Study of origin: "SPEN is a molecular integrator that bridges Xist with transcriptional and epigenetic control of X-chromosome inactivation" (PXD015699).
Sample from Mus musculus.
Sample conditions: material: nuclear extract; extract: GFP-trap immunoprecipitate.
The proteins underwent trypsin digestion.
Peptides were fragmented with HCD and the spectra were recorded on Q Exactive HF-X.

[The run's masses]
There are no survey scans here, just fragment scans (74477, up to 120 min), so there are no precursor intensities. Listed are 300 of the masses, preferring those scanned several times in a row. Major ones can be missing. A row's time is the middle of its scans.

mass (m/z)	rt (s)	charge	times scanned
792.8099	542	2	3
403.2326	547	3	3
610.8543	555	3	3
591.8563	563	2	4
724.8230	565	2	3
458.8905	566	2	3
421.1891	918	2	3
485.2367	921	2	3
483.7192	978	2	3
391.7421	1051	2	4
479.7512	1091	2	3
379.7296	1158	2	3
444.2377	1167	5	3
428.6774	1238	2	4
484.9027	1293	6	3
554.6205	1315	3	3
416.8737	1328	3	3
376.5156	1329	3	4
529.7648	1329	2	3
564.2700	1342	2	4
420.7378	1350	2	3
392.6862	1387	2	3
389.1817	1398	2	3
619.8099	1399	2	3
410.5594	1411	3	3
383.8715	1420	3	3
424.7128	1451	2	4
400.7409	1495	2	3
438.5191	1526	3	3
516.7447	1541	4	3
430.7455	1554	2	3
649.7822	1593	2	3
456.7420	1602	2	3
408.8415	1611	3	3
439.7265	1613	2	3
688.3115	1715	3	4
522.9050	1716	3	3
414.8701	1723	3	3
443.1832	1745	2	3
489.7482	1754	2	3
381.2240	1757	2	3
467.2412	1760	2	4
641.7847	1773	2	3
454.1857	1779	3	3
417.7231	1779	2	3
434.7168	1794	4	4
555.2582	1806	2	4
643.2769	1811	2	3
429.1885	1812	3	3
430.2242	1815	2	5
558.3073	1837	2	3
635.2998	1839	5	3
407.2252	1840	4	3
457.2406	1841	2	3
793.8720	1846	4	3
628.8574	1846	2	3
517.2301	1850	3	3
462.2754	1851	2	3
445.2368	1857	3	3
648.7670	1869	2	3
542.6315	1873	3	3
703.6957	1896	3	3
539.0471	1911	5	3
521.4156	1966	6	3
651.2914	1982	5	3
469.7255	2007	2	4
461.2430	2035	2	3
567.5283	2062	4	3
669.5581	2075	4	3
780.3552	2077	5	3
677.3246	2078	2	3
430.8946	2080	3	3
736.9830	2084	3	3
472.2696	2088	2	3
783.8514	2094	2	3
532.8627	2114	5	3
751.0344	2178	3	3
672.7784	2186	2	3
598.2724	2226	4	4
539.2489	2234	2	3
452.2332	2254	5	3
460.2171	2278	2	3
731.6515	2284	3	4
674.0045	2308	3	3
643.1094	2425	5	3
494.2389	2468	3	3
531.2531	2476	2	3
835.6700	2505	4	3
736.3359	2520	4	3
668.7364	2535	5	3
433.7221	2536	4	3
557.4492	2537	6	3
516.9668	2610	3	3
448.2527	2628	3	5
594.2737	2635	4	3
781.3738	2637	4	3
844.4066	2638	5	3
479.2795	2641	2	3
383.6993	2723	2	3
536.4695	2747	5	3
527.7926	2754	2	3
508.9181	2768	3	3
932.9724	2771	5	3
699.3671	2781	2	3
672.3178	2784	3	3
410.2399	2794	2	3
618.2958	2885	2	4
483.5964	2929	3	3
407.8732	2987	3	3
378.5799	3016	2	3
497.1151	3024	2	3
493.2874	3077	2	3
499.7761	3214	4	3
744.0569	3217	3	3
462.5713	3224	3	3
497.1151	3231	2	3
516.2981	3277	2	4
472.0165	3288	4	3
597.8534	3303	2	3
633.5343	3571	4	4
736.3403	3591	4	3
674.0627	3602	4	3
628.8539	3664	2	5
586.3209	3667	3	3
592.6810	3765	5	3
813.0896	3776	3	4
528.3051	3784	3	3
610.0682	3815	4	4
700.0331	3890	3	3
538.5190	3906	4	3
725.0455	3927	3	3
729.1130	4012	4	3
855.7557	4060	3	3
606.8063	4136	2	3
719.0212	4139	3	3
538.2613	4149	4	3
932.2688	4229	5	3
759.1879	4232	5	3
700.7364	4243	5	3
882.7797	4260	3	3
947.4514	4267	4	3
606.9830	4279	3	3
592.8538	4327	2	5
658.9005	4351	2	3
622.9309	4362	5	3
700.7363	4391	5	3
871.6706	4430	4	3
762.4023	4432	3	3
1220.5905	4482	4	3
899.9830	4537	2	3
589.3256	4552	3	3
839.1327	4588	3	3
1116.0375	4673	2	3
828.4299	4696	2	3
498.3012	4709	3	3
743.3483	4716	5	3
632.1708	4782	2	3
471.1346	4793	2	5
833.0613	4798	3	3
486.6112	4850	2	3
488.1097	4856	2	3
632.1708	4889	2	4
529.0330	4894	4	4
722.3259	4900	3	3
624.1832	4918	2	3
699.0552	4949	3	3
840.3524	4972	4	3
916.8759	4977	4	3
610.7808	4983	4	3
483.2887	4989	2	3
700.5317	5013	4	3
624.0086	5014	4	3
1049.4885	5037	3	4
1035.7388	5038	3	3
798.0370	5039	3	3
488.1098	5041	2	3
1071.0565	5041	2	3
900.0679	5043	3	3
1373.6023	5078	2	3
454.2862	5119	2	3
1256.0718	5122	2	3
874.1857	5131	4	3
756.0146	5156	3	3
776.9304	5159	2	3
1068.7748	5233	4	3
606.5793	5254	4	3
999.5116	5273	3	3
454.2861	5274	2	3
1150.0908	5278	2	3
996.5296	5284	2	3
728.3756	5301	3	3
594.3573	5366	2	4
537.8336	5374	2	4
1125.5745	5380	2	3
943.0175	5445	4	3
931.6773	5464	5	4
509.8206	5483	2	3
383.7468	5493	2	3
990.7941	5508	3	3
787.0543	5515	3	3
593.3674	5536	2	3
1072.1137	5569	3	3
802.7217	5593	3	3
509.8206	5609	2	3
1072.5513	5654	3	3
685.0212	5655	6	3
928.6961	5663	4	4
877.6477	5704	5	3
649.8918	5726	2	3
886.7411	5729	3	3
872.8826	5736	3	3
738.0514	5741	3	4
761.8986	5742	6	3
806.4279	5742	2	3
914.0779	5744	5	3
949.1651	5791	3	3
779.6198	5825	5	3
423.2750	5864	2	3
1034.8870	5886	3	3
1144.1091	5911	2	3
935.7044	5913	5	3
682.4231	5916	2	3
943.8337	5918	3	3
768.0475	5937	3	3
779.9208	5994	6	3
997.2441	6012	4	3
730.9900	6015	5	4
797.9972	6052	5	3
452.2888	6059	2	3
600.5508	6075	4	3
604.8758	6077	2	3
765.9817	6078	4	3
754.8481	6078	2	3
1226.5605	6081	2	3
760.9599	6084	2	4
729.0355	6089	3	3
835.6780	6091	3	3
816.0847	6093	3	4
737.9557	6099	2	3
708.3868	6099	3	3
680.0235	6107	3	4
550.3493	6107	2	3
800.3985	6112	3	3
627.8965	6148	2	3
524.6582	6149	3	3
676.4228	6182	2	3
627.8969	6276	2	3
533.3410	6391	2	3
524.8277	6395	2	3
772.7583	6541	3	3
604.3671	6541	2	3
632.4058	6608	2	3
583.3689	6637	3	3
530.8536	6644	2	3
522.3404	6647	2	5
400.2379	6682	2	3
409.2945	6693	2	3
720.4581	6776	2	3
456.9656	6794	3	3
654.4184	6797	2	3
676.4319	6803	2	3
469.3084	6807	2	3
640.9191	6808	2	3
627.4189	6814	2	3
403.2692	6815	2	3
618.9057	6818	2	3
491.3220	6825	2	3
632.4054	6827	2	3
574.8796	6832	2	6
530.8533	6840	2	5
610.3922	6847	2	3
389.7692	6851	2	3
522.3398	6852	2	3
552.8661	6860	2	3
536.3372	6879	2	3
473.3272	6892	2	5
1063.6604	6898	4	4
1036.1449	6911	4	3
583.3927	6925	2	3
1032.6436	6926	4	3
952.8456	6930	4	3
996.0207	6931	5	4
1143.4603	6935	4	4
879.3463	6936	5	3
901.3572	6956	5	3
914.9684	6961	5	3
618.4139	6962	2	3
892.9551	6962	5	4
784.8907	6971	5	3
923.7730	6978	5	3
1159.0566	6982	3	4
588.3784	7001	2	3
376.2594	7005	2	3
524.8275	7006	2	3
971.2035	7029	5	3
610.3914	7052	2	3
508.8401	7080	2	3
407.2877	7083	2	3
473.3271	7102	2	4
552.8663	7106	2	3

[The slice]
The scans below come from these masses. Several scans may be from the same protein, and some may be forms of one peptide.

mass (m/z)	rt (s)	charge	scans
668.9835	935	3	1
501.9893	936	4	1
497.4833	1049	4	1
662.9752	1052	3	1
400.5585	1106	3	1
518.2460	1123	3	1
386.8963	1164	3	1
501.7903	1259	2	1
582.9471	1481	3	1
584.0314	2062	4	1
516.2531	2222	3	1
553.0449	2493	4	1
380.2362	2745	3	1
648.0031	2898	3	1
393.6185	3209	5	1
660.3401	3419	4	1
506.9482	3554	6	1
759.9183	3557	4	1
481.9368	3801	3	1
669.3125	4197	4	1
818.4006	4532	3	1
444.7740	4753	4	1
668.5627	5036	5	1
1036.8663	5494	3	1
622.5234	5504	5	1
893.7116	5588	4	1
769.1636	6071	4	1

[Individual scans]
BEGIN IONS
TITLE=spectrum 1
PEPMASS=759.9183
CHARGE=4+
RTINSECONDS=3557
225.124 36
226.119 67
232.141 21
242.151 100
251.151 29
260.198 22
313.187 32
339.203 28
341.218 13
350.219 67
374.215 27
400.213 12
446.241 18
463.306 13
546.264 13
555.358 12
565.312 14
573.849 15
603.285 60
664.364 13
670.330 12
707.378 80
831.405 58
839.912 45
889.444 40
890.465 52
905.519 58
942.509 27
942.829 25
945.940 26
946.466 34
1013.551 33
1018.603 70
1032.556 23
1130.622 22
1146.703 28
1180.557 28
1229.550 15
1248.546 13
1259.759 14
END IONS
Peptide call: VIHLSNLPHSGYSDSAVLKLAEPYGKIK (high)
Source protein: Matrin-3 (Matr3, Q8K310)
Annotation: {"260.198": "y2", "350.219": "b3", "446.241": "int. PYGK", "463.306": "b4", "573.849": "y10++", "664.364": "b6", "831.405": "b16-NH3++", "839.912": "b16++", "889.444": "b17++", "905.519": "y8", "1013.551": "y19++", "1018.603": "y9", "1130.622": "y21++", "1146.703": "y10", "1259.759": "y11"}

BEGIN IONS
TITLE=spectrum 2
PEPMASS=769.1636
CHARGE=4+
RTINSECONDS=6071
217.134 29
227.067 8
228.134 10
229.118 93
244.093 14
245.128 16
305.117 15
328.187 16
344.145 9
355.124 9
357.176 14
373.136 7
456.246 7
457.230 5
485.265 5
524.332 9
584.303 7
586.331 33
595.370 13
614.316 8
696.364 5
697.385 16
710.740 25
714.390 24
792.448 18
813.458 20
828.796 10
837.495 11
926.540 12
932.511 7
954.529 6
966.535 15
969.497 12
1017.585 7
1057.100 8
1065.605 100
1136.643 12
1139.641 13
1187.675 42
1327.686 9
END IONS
Peptide call: DLVEDQPFPGLLRTENLGLEELAHVLR (high)
Source protein: Mitochondrial mRNA pseudouridine synthase Rpusd3 (Rpusd3, Q14AI6)
Annotation: {"217.134": "int. PF-CO", "228.134": "int. NL", "229.118": "b2", "244.093": "int. DQ", "245.128": "int. PF", "328.187": "b3", "344.145": "int. VED", "355.124": "int. EDQ-H2O", "357.176": "int. ENL", "373.136": "int. EDQ", "457.230": "b4", "524.332": "y4", "595.370": "y5", "710.740": "y19+++", "837.495": "y7", "966.535": "y8", "969.497": "b17++", "1057.100": "y19-NH3++", "1065.605": "y19++", "1136.643": "y10", "1187.675": "y21++"}

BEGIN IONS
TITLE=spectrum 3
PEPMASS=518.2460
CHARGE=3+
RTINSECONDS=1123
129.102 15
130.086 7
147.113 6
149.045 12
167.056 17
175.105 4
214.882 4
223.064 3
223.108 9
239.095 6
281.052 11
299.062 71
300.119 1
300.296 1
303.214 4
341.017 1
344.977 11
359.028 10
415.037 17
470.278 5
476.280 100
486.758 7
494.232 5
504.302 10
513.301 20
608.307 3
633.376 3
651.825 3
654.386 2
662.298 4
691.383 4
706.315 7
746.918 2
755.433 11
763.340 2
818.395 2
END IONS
Peptide call: RSYSPDGKESPSDK (high)
Source protein: Matrin-3 (Matr3, Q8K310)
Annotation: {"129.102": "y1-H2O", "130.086": "y1-NH3", "147.113": "y1", "494.232": "b4", "662.298": "y6", "706.315": "b6", "763.340": "b7"}

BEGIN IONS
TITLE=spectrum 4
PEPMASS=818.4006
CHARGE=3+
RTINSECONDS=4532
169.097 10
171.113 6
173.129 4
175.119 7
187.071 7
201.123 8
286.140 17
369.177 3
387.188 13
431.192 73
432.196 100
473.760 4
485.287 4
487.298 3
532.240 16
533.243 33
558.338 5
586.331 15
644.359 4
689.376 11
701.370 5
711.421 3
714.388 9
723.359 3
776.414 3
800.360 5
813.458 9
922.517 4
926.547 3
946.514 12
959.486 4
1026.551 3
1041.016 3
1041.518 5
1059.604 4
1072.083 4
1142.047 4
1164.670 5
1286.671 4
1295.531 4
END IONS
Peptide call: GLDSYEEKEDEVIKEMAAQIR (very high)
Source protein: Centrosomal AT-AC splicing factor (Cenatac, Q4VA36)
Annotation: {"171.113": "b2", "175.119": "y1", "286.140": "b3", "369.177": "int. EEK-H2O", "387.188": "int. EEK", "473.760": "y8++", "487.298": "y4", "558.338": "y5", "644.359": "y11++", "689.376": "y6", "723.359": "y18+++", "946.514": "y8", "959.486": "y16++", "1041.016": "y17++", "1041.518": "y17++ 13C", "1059.604": "y9", "1142.047": "y19++", "1295.531": "b11"}

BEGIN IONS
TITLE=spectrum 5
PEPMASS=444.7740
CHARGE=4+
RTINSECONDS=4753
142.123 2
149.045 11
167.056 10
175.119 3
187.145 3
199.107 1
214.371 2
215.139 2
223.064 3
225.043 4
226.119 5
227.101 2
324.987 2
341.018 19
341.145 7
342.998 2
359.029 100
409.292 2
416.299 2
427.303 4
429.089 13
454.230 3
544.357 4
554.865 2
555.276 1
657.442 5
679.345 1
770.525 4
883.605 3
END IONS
Peptide call: ITPENLPQILLQLKR (high)
Source protein: Matrin-3 (Matr3, Q8K310)
Annotation: {"175.119": "y1", "187.145": "a2", "215.139": "b2", "416.299": "y3", "544.357": "y4", "554.865": "y9++", "555.276": "b5", "657.442": "y5", "770.525": "y6", "883.605": "y7"}

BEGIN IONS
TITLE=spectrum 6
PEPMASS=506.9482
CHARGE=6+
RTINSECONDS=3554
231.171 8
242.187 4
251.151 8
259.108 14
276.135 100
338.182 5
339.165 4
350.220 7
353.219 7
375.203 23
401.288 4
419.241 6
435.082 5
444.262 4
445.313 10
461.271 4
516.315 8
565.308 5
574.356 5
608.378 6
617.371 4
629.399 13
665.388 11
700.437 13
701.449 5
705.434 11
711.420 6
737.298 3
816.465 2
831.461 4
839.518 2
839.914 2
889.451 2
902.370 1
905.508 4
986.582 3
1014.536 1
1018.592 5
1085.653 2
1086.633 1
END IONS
Same neutral mass as scan 1, at another charge and at about the same time. Shared peaks include that scan's b3, b16++, b17++, y8 and y9.
Peptide call: VIHLSNLPHSGYSDSAVLKLAEPYGKIK (high)
Source protein: Matrin-3 (Matr3, Q8K310)
Annotation: {"242.187": "y2-H2O", "350.220": "b3", "353.219": "y6++", "445.313": "y4", "608.378": "y5", "705.434": "y6", "816.465": "y15++", "839.914": "b16++", "889.451": "b17++", "905.508": "y8", "1018.592": "y9"}

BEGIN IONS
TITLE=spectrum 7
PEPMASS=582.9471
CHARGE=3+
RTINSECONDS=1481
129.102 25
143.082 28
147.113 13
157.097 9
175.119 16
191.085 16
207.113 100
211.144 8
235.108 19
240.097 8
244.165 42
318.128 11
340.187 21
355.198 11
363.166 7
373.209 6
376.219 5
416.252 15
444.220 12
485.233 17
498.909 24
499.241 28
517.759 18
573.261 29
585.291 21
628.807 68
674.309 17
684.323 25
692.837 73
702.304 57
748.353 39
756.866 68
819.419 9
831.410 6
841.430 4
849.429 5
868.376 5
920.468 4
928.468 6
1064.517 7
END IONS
Peptide call: SFQQSSLGRDSQGHGR (high)
Source protein: Matrin-3 (Matr3, Q8K310)
Annotation: {"175.119": "y1", "207.113": "a2", "235.108": "b2", "363.166": "b3", "485.233": "y9++", "585.291": "y11++", "628.807": "y12++", "684.323": "y13-NH3++", "692.837": "y13++", "748.353": "y14-NH3++", "756.866": "y14++"}

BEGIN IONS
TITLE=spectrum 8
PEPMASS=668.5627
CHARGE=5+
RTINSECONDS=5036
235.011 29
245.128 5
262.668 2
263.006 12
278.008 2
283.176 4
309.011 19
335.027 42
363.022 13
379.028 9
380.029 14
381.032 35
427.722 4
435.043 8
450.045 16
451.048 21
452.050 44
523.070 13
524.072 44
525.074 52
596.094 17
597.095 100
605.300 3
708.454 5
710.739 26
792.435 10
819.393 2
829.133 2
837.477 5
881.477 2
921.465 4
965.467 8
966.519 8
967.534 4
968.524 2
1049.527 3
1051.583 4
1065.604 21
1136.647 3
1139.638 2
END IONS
Compared with scan 2, this peptide measures about 265.15 Da heavier. Shared peaks include scan 2's y8, y10, y19++ and y19+++.
Peptide call: HKDLVEDQPFPGLLRTENLGLEELAHVLR (low)
Source protein: Mitochondrial mRNA pseudouridine synthase Rpusd3 (Rpusd3, Q14AI6), if the peptide is right
Annotation: {"262.668": "y4++", "605.300": "b10++", "708.454": "y6", "710.739": "y19+++", "819.393": "b7-H2O", "965.467": "b8", "966.519": "y8", "1065.604": "y19++", "1136.647": "y10"}

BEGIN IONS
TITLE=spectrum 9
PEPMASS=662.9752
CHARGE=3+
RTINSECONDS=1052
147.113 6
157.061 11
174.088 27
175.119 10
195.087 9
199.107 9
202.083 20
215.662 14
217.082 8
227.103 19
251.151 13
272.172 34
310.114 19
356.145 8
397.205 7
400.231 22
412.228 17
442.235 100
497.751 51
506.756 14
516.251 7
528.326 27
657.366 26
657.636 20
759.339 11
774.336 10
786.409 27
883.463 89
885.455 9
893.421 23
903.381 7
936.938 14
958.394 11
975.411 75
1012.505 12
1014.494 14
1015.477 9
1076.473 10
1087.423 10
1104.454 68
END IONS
Peptide call: NSGSREQTDEPEEKQPR (very high)
Source protein: Zinc finger CCCH domain-containing protein 8 (Zc3h8, Q9JJ48)
Annotation: {"174.088": "a2", "175.119": "y1", "199.107": "int. EP-CO", "202.083": "b2", "217.082": "int. TD", "227.103": "int. EP", "272.172": "y2", "356.145": "int. EPE", "400.231": "y3", "442.235": "y7++", "497.751": "y8-H2O++", "506.756": "y8++", "528.326": "y4", "657.366": "y5", "759.339": "b7", "786.409": "y6", "883.463": "y7", "893.421": "y15++", "936.938": "y16++", "958.394": "b9-NH3", "975.411": "b9", "1012.505": "y8", "1087.423": "b10-NH3", "1104.454": "b10"}

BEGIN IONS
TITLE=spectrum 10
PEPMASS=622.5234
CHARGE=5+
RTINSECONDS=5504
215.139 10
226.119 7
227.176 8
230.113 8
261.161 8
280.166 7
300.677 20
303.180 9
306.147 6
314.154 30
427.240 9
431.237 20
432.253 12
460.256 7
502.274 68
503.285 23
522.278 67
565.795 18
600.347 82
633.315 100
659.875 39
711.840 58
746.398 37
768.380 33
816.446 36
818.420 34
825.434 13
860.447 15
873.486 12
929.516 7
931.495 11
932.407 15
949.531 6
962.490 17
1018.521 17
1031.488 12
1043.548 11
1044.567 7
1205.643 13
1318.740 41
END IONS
Peptide call: DSQGHGRDLSAAGIGLLAAATQSLSMPASLGR (high)
Source protein: Matrin-3 (Matr3, Q8K310)
Annotation: {"230.113": "int. SAA", "300.677": "y6++", "432.253": "y4", "503.285": "y5", "600.347": "y6", "711.840": "b15++", "768.380": "b16++", "818.420": "y8", "860.447": "b18++", "931.495": "y9", "1018.521": "y10"}

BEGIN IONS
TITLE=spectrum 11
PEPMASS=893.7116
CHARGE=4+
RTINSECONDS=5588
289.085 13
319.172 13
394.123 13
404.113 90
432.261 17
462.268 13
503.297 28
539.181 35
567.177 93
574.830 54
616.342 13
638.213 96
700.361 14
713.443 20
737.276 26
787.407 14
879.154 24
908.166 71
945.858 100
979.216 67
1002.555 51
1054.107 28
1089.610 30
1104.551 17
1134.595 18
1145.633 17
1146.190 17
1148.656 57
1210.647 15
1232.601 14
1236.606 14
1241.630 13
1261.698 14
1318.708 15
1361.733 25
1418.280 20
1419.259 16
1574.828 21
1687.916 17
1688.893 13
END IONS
Peptide call: [Acetyl]-MDDYAVLSDTELAAVLRQYNIPHGPIVGSTRK (high)
Source protein: Emerin (Emd, O08579)
Annotation: {"289.085": "b2", "394.123": "int. DDY", "404.113": "b3", "539.181": "a4", "567.177": "b4", "574.830": "y11++", "638.213": "b5", "737.276": "b6", "879.154": "y24+++", "908.166": "y25+++", "945.858": "y26+++", "1002.555": "y28+++", "1148.656": "y11", "1361.733": "y25++", "1418.280": "y26++"}

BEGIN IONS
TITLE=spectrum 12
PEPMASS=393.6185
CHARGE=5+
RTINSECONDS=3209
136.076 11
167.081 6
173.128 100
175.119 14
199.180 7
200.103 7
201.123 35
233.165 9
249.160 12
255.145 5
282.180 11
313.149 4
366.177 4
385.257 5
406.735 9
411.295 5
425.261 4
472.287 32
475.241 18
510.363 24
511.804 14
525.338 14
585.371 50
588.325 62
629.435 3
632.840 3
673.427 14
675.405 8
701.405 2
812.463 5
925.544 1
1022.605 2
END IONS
Peptide call: LSPSQVAQMPLHLHLHR (high)
Source protein: Mitochondrial mRNA pseudouridine synthase Rpusd3 (Rpusd3, Q14AI6)
Annotation: {"173.128": "a2", "175.119": "y1", "201.123": "b2", "313.149": "int. PSQ", "406.735": "y6++", "425.261": "y3", "511.804": "y8++", "632.840": "y10-NH3++", "675.405": "y5", "812.463": "y6", "925.544": "y7", "1022.605": "y8"}

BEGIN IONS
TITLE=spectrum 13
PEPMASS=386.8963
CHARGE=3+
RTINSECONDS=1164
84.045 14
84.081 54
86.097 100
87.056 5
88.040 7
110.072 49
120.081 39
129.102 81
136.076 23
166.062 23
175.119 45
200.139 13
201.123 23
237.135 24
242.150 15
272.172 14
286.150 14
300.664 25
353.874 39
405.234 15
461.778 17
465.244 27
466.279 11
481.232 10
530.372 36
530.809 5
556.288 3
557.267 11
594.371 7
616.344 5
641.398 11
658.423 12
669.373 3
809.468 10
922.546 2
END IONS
Peptide call: VHLSQKYKR (very high)
Source protein: Matrin-3 (Matr3, Q8K310)
Annotation: {"84.045": "imm(Q-NH3)", "84.081": "imm(K-NH3)", "86.097": "imm(L/I)", "110.072": "imm(H)", "136.076": "imm(Y)", "175.119": "y1", "237.135": "b2", "353.874": "y8+++", "405.234": "y6++", "461.778": "y7++", "466.279": "y3", "594.371": "y4", "809.468": "y6", "922.546": "y7"}

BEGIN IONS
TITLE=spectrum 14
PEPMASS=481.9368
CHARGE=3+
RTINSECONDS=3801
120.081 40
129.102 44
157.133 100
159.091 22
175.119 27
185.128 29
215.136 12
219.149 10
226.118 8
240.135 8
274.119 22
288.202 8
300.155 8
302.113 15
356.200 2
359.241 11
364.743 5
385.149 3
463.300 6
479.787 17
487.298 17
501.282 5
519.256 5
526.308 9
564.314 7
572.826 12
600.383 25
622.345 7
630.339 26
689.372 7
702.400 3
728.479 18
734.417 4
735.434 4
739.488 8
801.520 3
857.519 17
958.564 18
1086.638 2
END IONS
Peptide call: ALDWTEKLQALR (very high)
Source protein: Programmed cell death protein 2-like (Pdcd2l, Q8C5N5)
Annotation: {"157.133": "a2", "159.091": "imm(W)", "175.119": "y1", "185.128": "b2", "274.119": "int. DW-CO", "288.202": "y2", "300.155": "b3", "302.113": "int. DW", "359.241": "y3", "364.743": "y6++", "479.787": "y8++", "487.298": "y4", "564.314": "y9-NH3++", "572.826": "y9++", "600.383": "y5", "630.339": "y10++", "728.479": "y6", "857.519": "y7", "958.564": "y8"}

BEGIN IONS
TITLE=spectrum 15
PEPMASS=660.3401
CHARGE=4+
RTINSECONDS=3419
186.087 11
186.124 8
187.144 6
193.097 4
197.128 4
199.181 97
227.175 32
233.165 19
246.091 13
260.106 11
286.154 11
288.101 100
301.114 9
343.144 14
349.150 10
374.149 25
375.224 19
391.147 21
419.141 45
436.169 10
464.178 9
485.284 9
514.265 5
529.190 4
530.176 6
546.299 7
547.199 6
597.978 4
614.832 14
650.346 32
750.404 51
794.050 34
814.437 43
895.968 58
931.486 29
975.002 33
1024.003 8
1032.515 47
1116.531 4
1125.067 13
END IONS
Peptide call: LIYGQDSAYQSIAHYRPISNVSR (very high)
Source protein: Emerin (Emd, O08579)
Annotation: {"186.087": "int. GQ", "199.181": "a2", "227.175": "b2", "301.114": "int. GQD", "349.150": "int. YGQ", "464.178": "int. YGQD", "546.299": "y9++", "614.832": "y10++", "650.346": "y11++", "750.404": "y13++", "814.437": "y14++", "895.968": "y15++", "931.486": "y16++", "975.002": "y17++", "1024.003": "y18-NH3++", "1032.515": "y18++", "1116.531": "y20-NH3++", "1125.067": "y20++"}

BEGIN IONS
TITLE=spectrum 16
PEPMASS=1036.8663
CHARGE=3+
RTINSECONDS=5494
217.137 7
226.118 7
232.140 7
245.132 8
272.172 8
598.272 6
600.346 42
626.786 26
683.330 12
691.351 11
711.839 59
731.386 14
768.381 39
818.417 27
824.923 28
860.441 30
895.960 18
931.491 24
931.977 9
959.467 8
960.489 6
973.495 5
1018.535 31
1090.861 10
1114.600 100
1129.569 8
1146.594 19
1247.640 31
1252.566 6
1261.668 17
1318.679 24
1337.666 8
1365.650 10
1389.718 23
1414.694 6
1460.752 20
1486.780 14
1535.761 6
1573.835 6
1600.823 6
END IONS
Same neutral mass as scan 10, in a different charge state and at about the same time. The peaks in common include that scan's b15++, b16++, b18++, y6, y8 and y10.
Peptide call: DSQGHGRDLSAAGIGLLAAATQSLSMPASLGR (very high)
Source protein: Matrin-3 (Matr3, Q8K310)
Annotation: {"232.140": "y2", "598.272": "b12++", "600.346": "y6", "626.786": "b13++", "683.330": "b14++", "711.839": "b15++", "731.386": "y7", "768.381": "b16++", "818.417": "y8", "824.923": "b17++", "860.441": "b18++", "895.960": "b19++", "973.495": "b21-NH3++", "1018.535": "y10", "1129.569": "y11-NH3", "1146.594": "y11", "1247.640": "y12", "1252.566": "b13", "1318.679": "y13", "1365.650": "b14", "1389.718": "y14", "1460.752": "y15", "1535.761": "b16", "1573.835": "y16"}

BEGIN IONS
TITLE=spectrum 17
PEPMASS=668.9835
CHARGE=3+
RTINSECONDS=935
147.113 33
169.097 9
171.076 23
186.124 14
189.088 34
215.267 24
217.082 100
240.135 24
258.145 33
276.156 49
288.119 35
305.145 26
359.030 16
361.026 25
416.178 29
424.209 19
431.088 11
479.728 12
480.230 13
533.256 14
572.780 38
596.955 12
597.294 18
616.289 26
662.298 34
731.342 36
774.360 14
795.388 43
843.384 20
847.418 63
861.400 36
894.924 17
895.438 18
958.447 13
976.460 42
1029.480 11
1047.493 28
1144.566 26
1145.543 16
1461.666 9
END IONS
Peptide call: TDAQKTESPAEGKEQEEK (very high)
Source protein: Matrin-3 (Matr3, Q8K310)
Annotation: {"147.113": "y1", "169.097": "int. PA", "186.124": "int. GK", "189.088": "a2", "217.082": "b2", "258.145": "y2-H2O", "276.156": "y2", "288.119": "b3", "416.178": "b4", "424.209": "y7++", "479.728": "b9++", "480.230": "b9++ 13C", "533.256": "y4", "572.780": "y10++", "596.955": "y16+++", "597.294": "y16+++ 13C", "616.289": "y11++", "662.298": "y5", "731.342": "y13++", "774.360": "b7", "795.388": "y14++", "843.384": "b8-H2O", "847.418": "y7", "861.400": "b8", "894.924": "y16++", "958.447": "b9", "976.460": "y8", "1029.480": "b10", "1047.493": "y9", "1144.566": "y10", "1461.666": "y13"}

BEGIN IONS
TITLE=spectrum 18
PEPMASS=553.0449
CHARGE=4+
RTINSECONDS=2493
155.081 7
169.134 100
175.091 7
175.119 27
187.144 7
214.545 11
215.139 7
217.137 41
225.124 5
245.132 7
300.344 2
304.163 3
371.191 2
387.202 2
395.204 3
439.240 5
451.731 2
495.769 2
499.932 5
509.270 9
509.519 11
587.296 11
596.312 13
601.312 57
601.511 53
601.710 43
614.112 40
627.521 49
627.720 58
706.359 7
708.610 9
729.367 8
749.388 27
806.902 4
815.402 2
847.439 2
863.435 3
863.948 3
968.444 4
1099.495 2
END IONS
Peptide call: LQELLDPSPQRDSQAVKER (high)
Source protein: Zinc finger protein 263 (Znf263, Q8CF60)
Annotation: {"175.119": "y1", "225.124": "b2-NH3", "304.163": "y2", "371.191": "b3", "499.932": "y13+++", "749.388": "y13++", "806.902": "y14++", "863.435": "y15++"}

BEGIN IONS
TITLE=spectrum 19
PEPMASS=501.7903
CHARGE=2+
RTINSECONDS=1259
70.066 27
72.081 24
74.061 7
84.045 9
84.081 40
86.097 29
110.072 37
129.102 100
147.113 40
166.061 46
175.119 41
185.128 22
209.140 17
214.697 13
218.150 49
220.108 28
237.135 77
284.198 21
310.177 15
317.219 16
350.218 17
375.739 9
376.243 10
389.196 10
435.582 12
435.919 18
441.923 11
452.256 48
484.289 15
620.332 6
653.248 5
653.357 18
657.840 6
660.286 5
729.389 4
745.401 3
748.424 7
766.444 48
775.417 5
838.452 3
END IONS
Against scan 13, the neutral mass is about 156.10 Da lighter. Recurring here: that scan's b2. Shifted by that mass: scan 13's y3 to 310.177 (y2 here), y6 to 653.357 (y5 here), y7 to 766.444 (y6 here).
Peptide call: VHLSQKYK (very high)
Source protein: Matrin-3 (Matr3, Q8K310)
Annotation: {"72.081": "imm(V)", "84.045": "imm(Q-NH3)", "84.081": "imm(K-NH3)", "86.097": "imm(L/I)", "110.072": "imm(H)", "129.102": "y1-H2O", "147.113": "y1", "209.140": "a2", "237.135": "b2", "310.177": "y2", "350.218": "b3", "452.256": "y7++", "653.357": "y5", "748.424": "y6-H2O", "766.444": "y6", "838.452": "b7-H2O"}

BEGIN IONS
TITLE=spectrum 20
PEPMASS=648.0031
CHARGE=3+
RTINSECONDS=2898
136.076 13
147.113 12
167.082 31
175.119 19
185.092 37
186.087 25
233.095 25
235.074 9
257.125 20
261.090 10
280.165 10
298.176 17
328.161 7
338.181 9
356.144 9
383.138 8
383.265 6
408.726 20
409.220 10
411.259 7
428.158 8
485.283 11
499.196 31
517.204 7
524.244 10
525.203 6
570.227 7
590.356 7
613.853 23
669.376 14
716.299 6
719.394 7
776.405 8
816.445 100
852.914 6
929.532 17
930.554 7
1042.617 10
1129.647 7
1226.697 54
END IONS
Peptide call: EMANAAQPSLLPEESVKK (very high)
Source protein: Zinc finger CCCH domain-containing protein 8 (Zc3h8, Q9JJ48)
Annotation: {"147.113": "y1", "167.082": "int. PS-H2O", "185.092": "int. PS", "186.087": "int. AN", "233.095": "a2", "257.125": "int. ANA", "261.090": "b2", "280.165": "int. PSL-H2O", "298.176": "int. PSL", "328.161": "int. ANAA", "356.144": "int. PEE", "408.726": "y7++", "411.259": "int. PSLL", "428.158": "b4-H2O", "499.196": "b5-H2O", "517.204": "b5", "590.356": "y5", "613.853": "y11++", "716.299": "b7", "719.394": "y6", "816.445": "y7", "929.532": "y8", "1042.617": "y9", "1129.647": "y10", "1226.697": "y11"}

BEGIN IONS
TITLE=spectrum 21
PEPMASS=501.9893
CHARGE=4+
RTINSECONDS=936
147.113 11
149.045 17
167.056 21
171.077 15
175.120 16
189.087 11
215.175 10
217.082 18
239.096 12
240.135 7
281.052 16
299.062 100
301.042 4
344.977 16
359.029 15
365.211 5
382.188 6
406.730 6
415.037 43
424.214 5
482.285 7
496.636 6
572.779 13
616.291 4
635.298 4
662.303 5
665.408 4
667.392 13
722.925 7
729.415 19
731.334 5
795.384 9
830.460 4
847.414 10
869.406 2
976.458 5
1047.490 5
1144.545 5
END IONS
Same neutral mass as scan 17, in a different charge state and at about the same time. Shared peaks include scan 17's y7++, y8, y9, y10, y10++, y11++, y13++ and y14++.
Peptide call: TDAQKTESPAEGKEQEEK (very high)
Source protein: Matrin-3 (Matr3, Q8K310)
Annotation: {"147.113": "y1", "189.087": "a2", "217.082": "b2", "382.188": "y10+++", "424.214": "y7++", "572.779": "y10++", "616.291": "y11++", "635.298": "y17+++", "662.303": "y5", "731.334": "y13++", "795.384": "y14++", "847.414": "y7", "976.458": "y8", "1047.490": "y9", "1144.545": "y10"}

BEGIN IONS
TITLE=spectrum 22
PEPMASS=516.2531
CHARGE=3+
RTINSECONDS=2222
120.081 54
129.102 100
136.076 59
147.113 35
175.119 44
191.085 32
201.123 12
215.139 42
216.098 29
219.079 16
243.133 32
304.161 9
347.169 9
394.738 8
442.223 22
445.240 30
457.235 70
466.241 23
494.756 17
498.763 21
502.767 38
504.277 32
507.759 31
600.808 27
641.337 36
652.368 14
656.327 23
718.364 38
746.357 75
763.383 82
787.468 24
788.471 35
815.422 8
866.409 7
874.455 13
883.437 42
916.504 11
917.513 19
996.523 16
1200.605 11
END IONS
Peptide call: MSQGFINQHTVER (very high)
Source protein: Zinc finger CCCH domain-containing protein 8 (Zc3h8, Q9JJ48)
Annotation: {"120.081": "imm(F)", "175.119": "y1", "191.085": "a2", "219.079": "b2", "304.161": "y2", "442.223": "y7++", "466.241": "int. QHTV", "498.763": "y8++", "504.277": "y4", "600.808": "y10++", "641.337": "y5", "656.327": "y11-NH3++", "866.409": "y7-NH3", "883.437": "y7", "996.523": "y8", "1200.605": "y10"}

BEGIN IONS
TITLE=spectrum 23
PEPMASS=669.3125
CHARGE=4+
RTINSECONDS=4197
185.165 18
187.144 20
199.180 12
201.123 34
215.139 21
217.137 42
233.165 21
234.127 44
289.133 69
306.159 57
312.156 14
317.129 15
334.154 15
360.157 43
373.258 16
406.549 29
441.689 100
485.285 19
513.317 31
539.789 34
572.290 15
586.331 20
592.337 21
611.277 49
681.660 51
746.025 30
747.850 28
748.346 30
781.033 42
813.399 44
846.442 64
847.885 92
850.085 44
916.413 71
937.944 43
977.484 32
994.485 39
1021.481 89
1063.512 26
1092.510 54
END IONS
Peptide call: unknown

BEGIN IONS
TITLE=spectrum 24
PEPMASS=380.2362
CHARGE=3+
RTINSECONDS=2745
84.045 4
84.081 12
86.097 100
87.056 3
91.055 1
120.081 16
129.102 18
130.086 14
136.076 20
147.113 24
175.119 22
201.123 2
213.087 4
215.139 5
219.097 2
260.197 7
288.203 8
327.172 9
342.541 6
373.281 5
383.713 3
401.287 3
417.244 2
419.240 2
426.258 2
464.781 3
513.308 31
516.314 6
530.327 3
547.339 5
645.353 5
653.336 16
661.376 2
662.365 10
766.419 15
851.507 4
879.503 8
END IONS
Peptide call: IPNRGIDLLK (high)
Source protein: Matrin-3 (Matr3, Q8K310)
Annotation: {"84.081": "imm(K-NH3)", "86.097": "imm(L/I)", "87.056": "imm(N)", "129.102": "y1-H2O", "130.086": "y1-NH3", "147.113": "y1", "260.197": "y2", "342.541": "y9+++", "373.281": "y3", "383.713": "b7++", "464.781": "y8++", "513.308": "y9++", "653.336": "int. PNRGID", "766.419": "b7", "851.507": "a8", "879.503": "b8"}

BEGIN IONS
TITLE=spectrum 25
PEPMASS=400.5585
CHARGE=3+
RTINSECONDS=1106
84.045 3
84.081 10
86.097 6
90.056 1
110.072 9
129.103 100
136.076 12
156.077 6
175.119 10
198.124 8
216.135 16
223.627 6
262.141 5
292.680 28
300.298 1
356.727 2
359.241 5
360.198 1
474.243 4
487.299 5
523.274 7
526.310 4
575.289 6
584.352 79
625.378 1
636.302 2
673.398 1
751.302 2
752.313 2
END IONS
Peptide call: LRQQVTNQGR (high)
Source protein: Zinc finger protein 263 (Znf263, Q8CF60)
Annotation: {"84.045": "imm(Q-NH3)", "86.097": "imm(L/I)", "175.119": "y1", "360.198": "y3", "474.243": "y4", "526.310": "b4", "575.289": "y5", "625.378": "b5"}

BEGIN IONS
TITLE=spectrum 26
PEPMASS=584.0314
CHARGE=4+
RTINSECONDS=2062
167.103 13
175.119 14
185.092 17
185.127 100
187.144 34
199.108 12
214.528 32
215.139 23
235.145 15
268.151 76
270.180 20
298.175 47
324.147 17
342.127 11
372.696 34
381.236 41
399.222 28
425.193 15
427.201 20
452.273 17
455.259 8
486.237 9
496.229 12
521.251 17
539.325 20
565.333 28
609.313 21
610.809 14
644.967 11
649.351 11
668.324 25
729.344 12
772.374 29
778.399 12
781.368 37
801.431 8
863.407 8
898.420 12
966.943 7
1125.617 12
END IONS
Peptide call: LTWHAYPEDAENKEKESAKS (very high)
Source protein: Chromobox protein homolog 5 (Cbx5, Q61686)
Annotation: {"187.144": "a2", "215.139": "b2", "342.127": "int. PED", "425.193": "int. TWH", "496.229": "int. TWHA", "521.251": "y5", "609.313": "b5", "610.809": "y11++", "644.967": "y17+++", "649.351": "y6", "668.324": "y12++", "772.374": "b6", "778.399": "y7", "781.368": "y14++", "898.420": "y16++", "966.943": "y17++"}

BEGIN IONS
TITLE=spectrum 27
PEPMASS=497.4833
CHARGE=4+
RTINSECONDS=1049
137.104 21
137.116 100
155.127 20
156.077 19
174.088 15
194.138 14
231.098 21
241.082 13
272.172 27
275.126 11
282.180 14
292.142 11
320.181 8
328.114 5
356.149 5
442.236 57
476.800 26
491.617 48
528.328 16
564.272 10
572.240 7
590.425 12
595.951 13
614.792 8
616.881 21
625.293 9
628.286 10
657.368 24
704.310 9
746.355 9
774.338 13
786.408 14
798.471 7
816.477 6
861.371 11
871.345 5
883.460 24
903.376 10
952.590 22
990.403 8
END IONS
Same neutral mass as scan 9, at another charge and at about the same time. The peaks in common include scan 9's y2, y4, y5, y6, y7 and y7++.
Peptide call: NSGSREQTDEPEEKQPR (very high)
Source protein: Zinc finger CCCH domain-containing protein 8 (Zc3h8, Q9JJ48)
Annotation: {"174.088": "a2", "272.172": "y2", "320.181": "y5-H2O++", "442.236": "y7++", "528.328": "y4", "564.272": "y9++", "595.951": "y15+++", "614.792": "y10++", "657.368": "y5", "786.408": "y6", "883.460": "y7"}

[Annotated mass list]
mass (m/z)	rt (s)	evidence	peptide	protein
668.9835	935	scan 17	TDAQKTESPAEGKEQEEK	Matr3
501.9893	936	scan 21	TDAQKTESPAEGKEQEEK	Matr3
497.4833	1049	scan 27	NSGSREQTDEPEEKQPR	Zc3h8
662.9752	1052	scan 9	NSGSREQTDEPEEKQPR	Zc3h8
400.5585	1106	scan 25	LRQQVTNQGR	Znf263
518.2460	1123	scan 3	RSYSPDGKESPSDK	Matr3
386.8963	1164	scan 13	VHLSQKYKR	Matr3
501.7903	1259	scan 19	VHLSQKYK	Matr3
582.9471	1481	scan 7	SFQQSSLGRDSQGHGR	Matr3
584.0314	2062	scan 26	LTWHAYPEDAENKEKESAKS	Cbx5
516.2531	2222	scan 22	MSQGFINQHTVER	Zc3h8
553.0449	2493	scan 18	LQELLDPSPQRDSQAVKER	Znf263
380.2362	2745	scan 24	IPNRGIDLLK	Matr3
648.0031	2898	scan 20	EMANAAQPSLLPEESVKK	Zc3h8
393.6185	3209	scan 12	LSPSQVAQMPLHLHLHR	Rpusd3
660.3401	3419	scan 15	LIYGQDSAYQSIAHYRPISNVSR	Emd
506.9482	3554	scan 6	VIHLSNLPHSGYSDSAVLKLAEPYGKIK	Matr3
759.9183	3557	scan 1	VIHLSNLPHSGYSDSAVLKLAEPYGKIK	Matr3
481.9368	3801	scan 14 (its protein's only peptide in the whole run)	ALDWTEKLQALR	Pdcd2l (rests on one peptide)
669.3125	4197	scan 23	not assigned	-
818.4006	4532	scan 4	GLDSYEEKEDEVIKEMAAQIR	Cenatac
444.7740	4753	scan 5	ITPENLPQILLQLKR	Matr3
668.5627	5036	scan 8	HKDLVEDQPFPGLLRTENLGLEELAHVLR (uncertain)	Rpusd3, if the peptide is right
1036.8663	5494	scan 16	DSQGHGRDLSAAGIGLLAAATQSLSMPASLGR	Matr3
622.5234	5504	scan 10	DSQGHGRDLSAAGIGLLAAATQSLSMPASLGR	Matr3
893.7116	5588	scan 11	[Acetyl]-MDDYAVLSDTELAAVLRQYNIPHGPIVGSTRK	Emd
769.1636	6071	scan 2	DLVEDQPFPGLLRTENLGLEELAHVLR	Rpusd3

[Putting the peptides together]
- Scans 1, 3, 5, 6, 7, 10, 13, 16, 17, 19, 21 and 24: 9 peptides of Matrin-3 (Matr3, Q8K310). These scans cover residues 4-44, 133-147, 468-476, 497-524, 579-588, 595-608 and 612-629 of its 846 residues.
- Scans 2 and 12: 2 peptides of Mitochondrial mRNA pseudouridine synthase Rpusd3 (Rpusd3, Q14AI6). These scans cover residues 47-73 and 293-309 of its 344 residues. Scan 8 may belong here too.
- Scans 9, 20, 22 and 27: 3 peptides of Zinc finger CCCH domain-containing protein 8 (Zc3h8, Q9JJ48). These scans cover residues 110-127, 174-190 and 193-205 of its 305 residues.
- Scans 11 and 15: 2 peptides of Emerin (Emd, O08579). These scans cover residues 1-32 and 153-175 of its 259 residues.
- Scans 18 and 25: 2 peptides of Zinc finger protein 263 (Znf263, Q8CF60). These scans cover residues 128-137 and 173-191 of its 680 residues.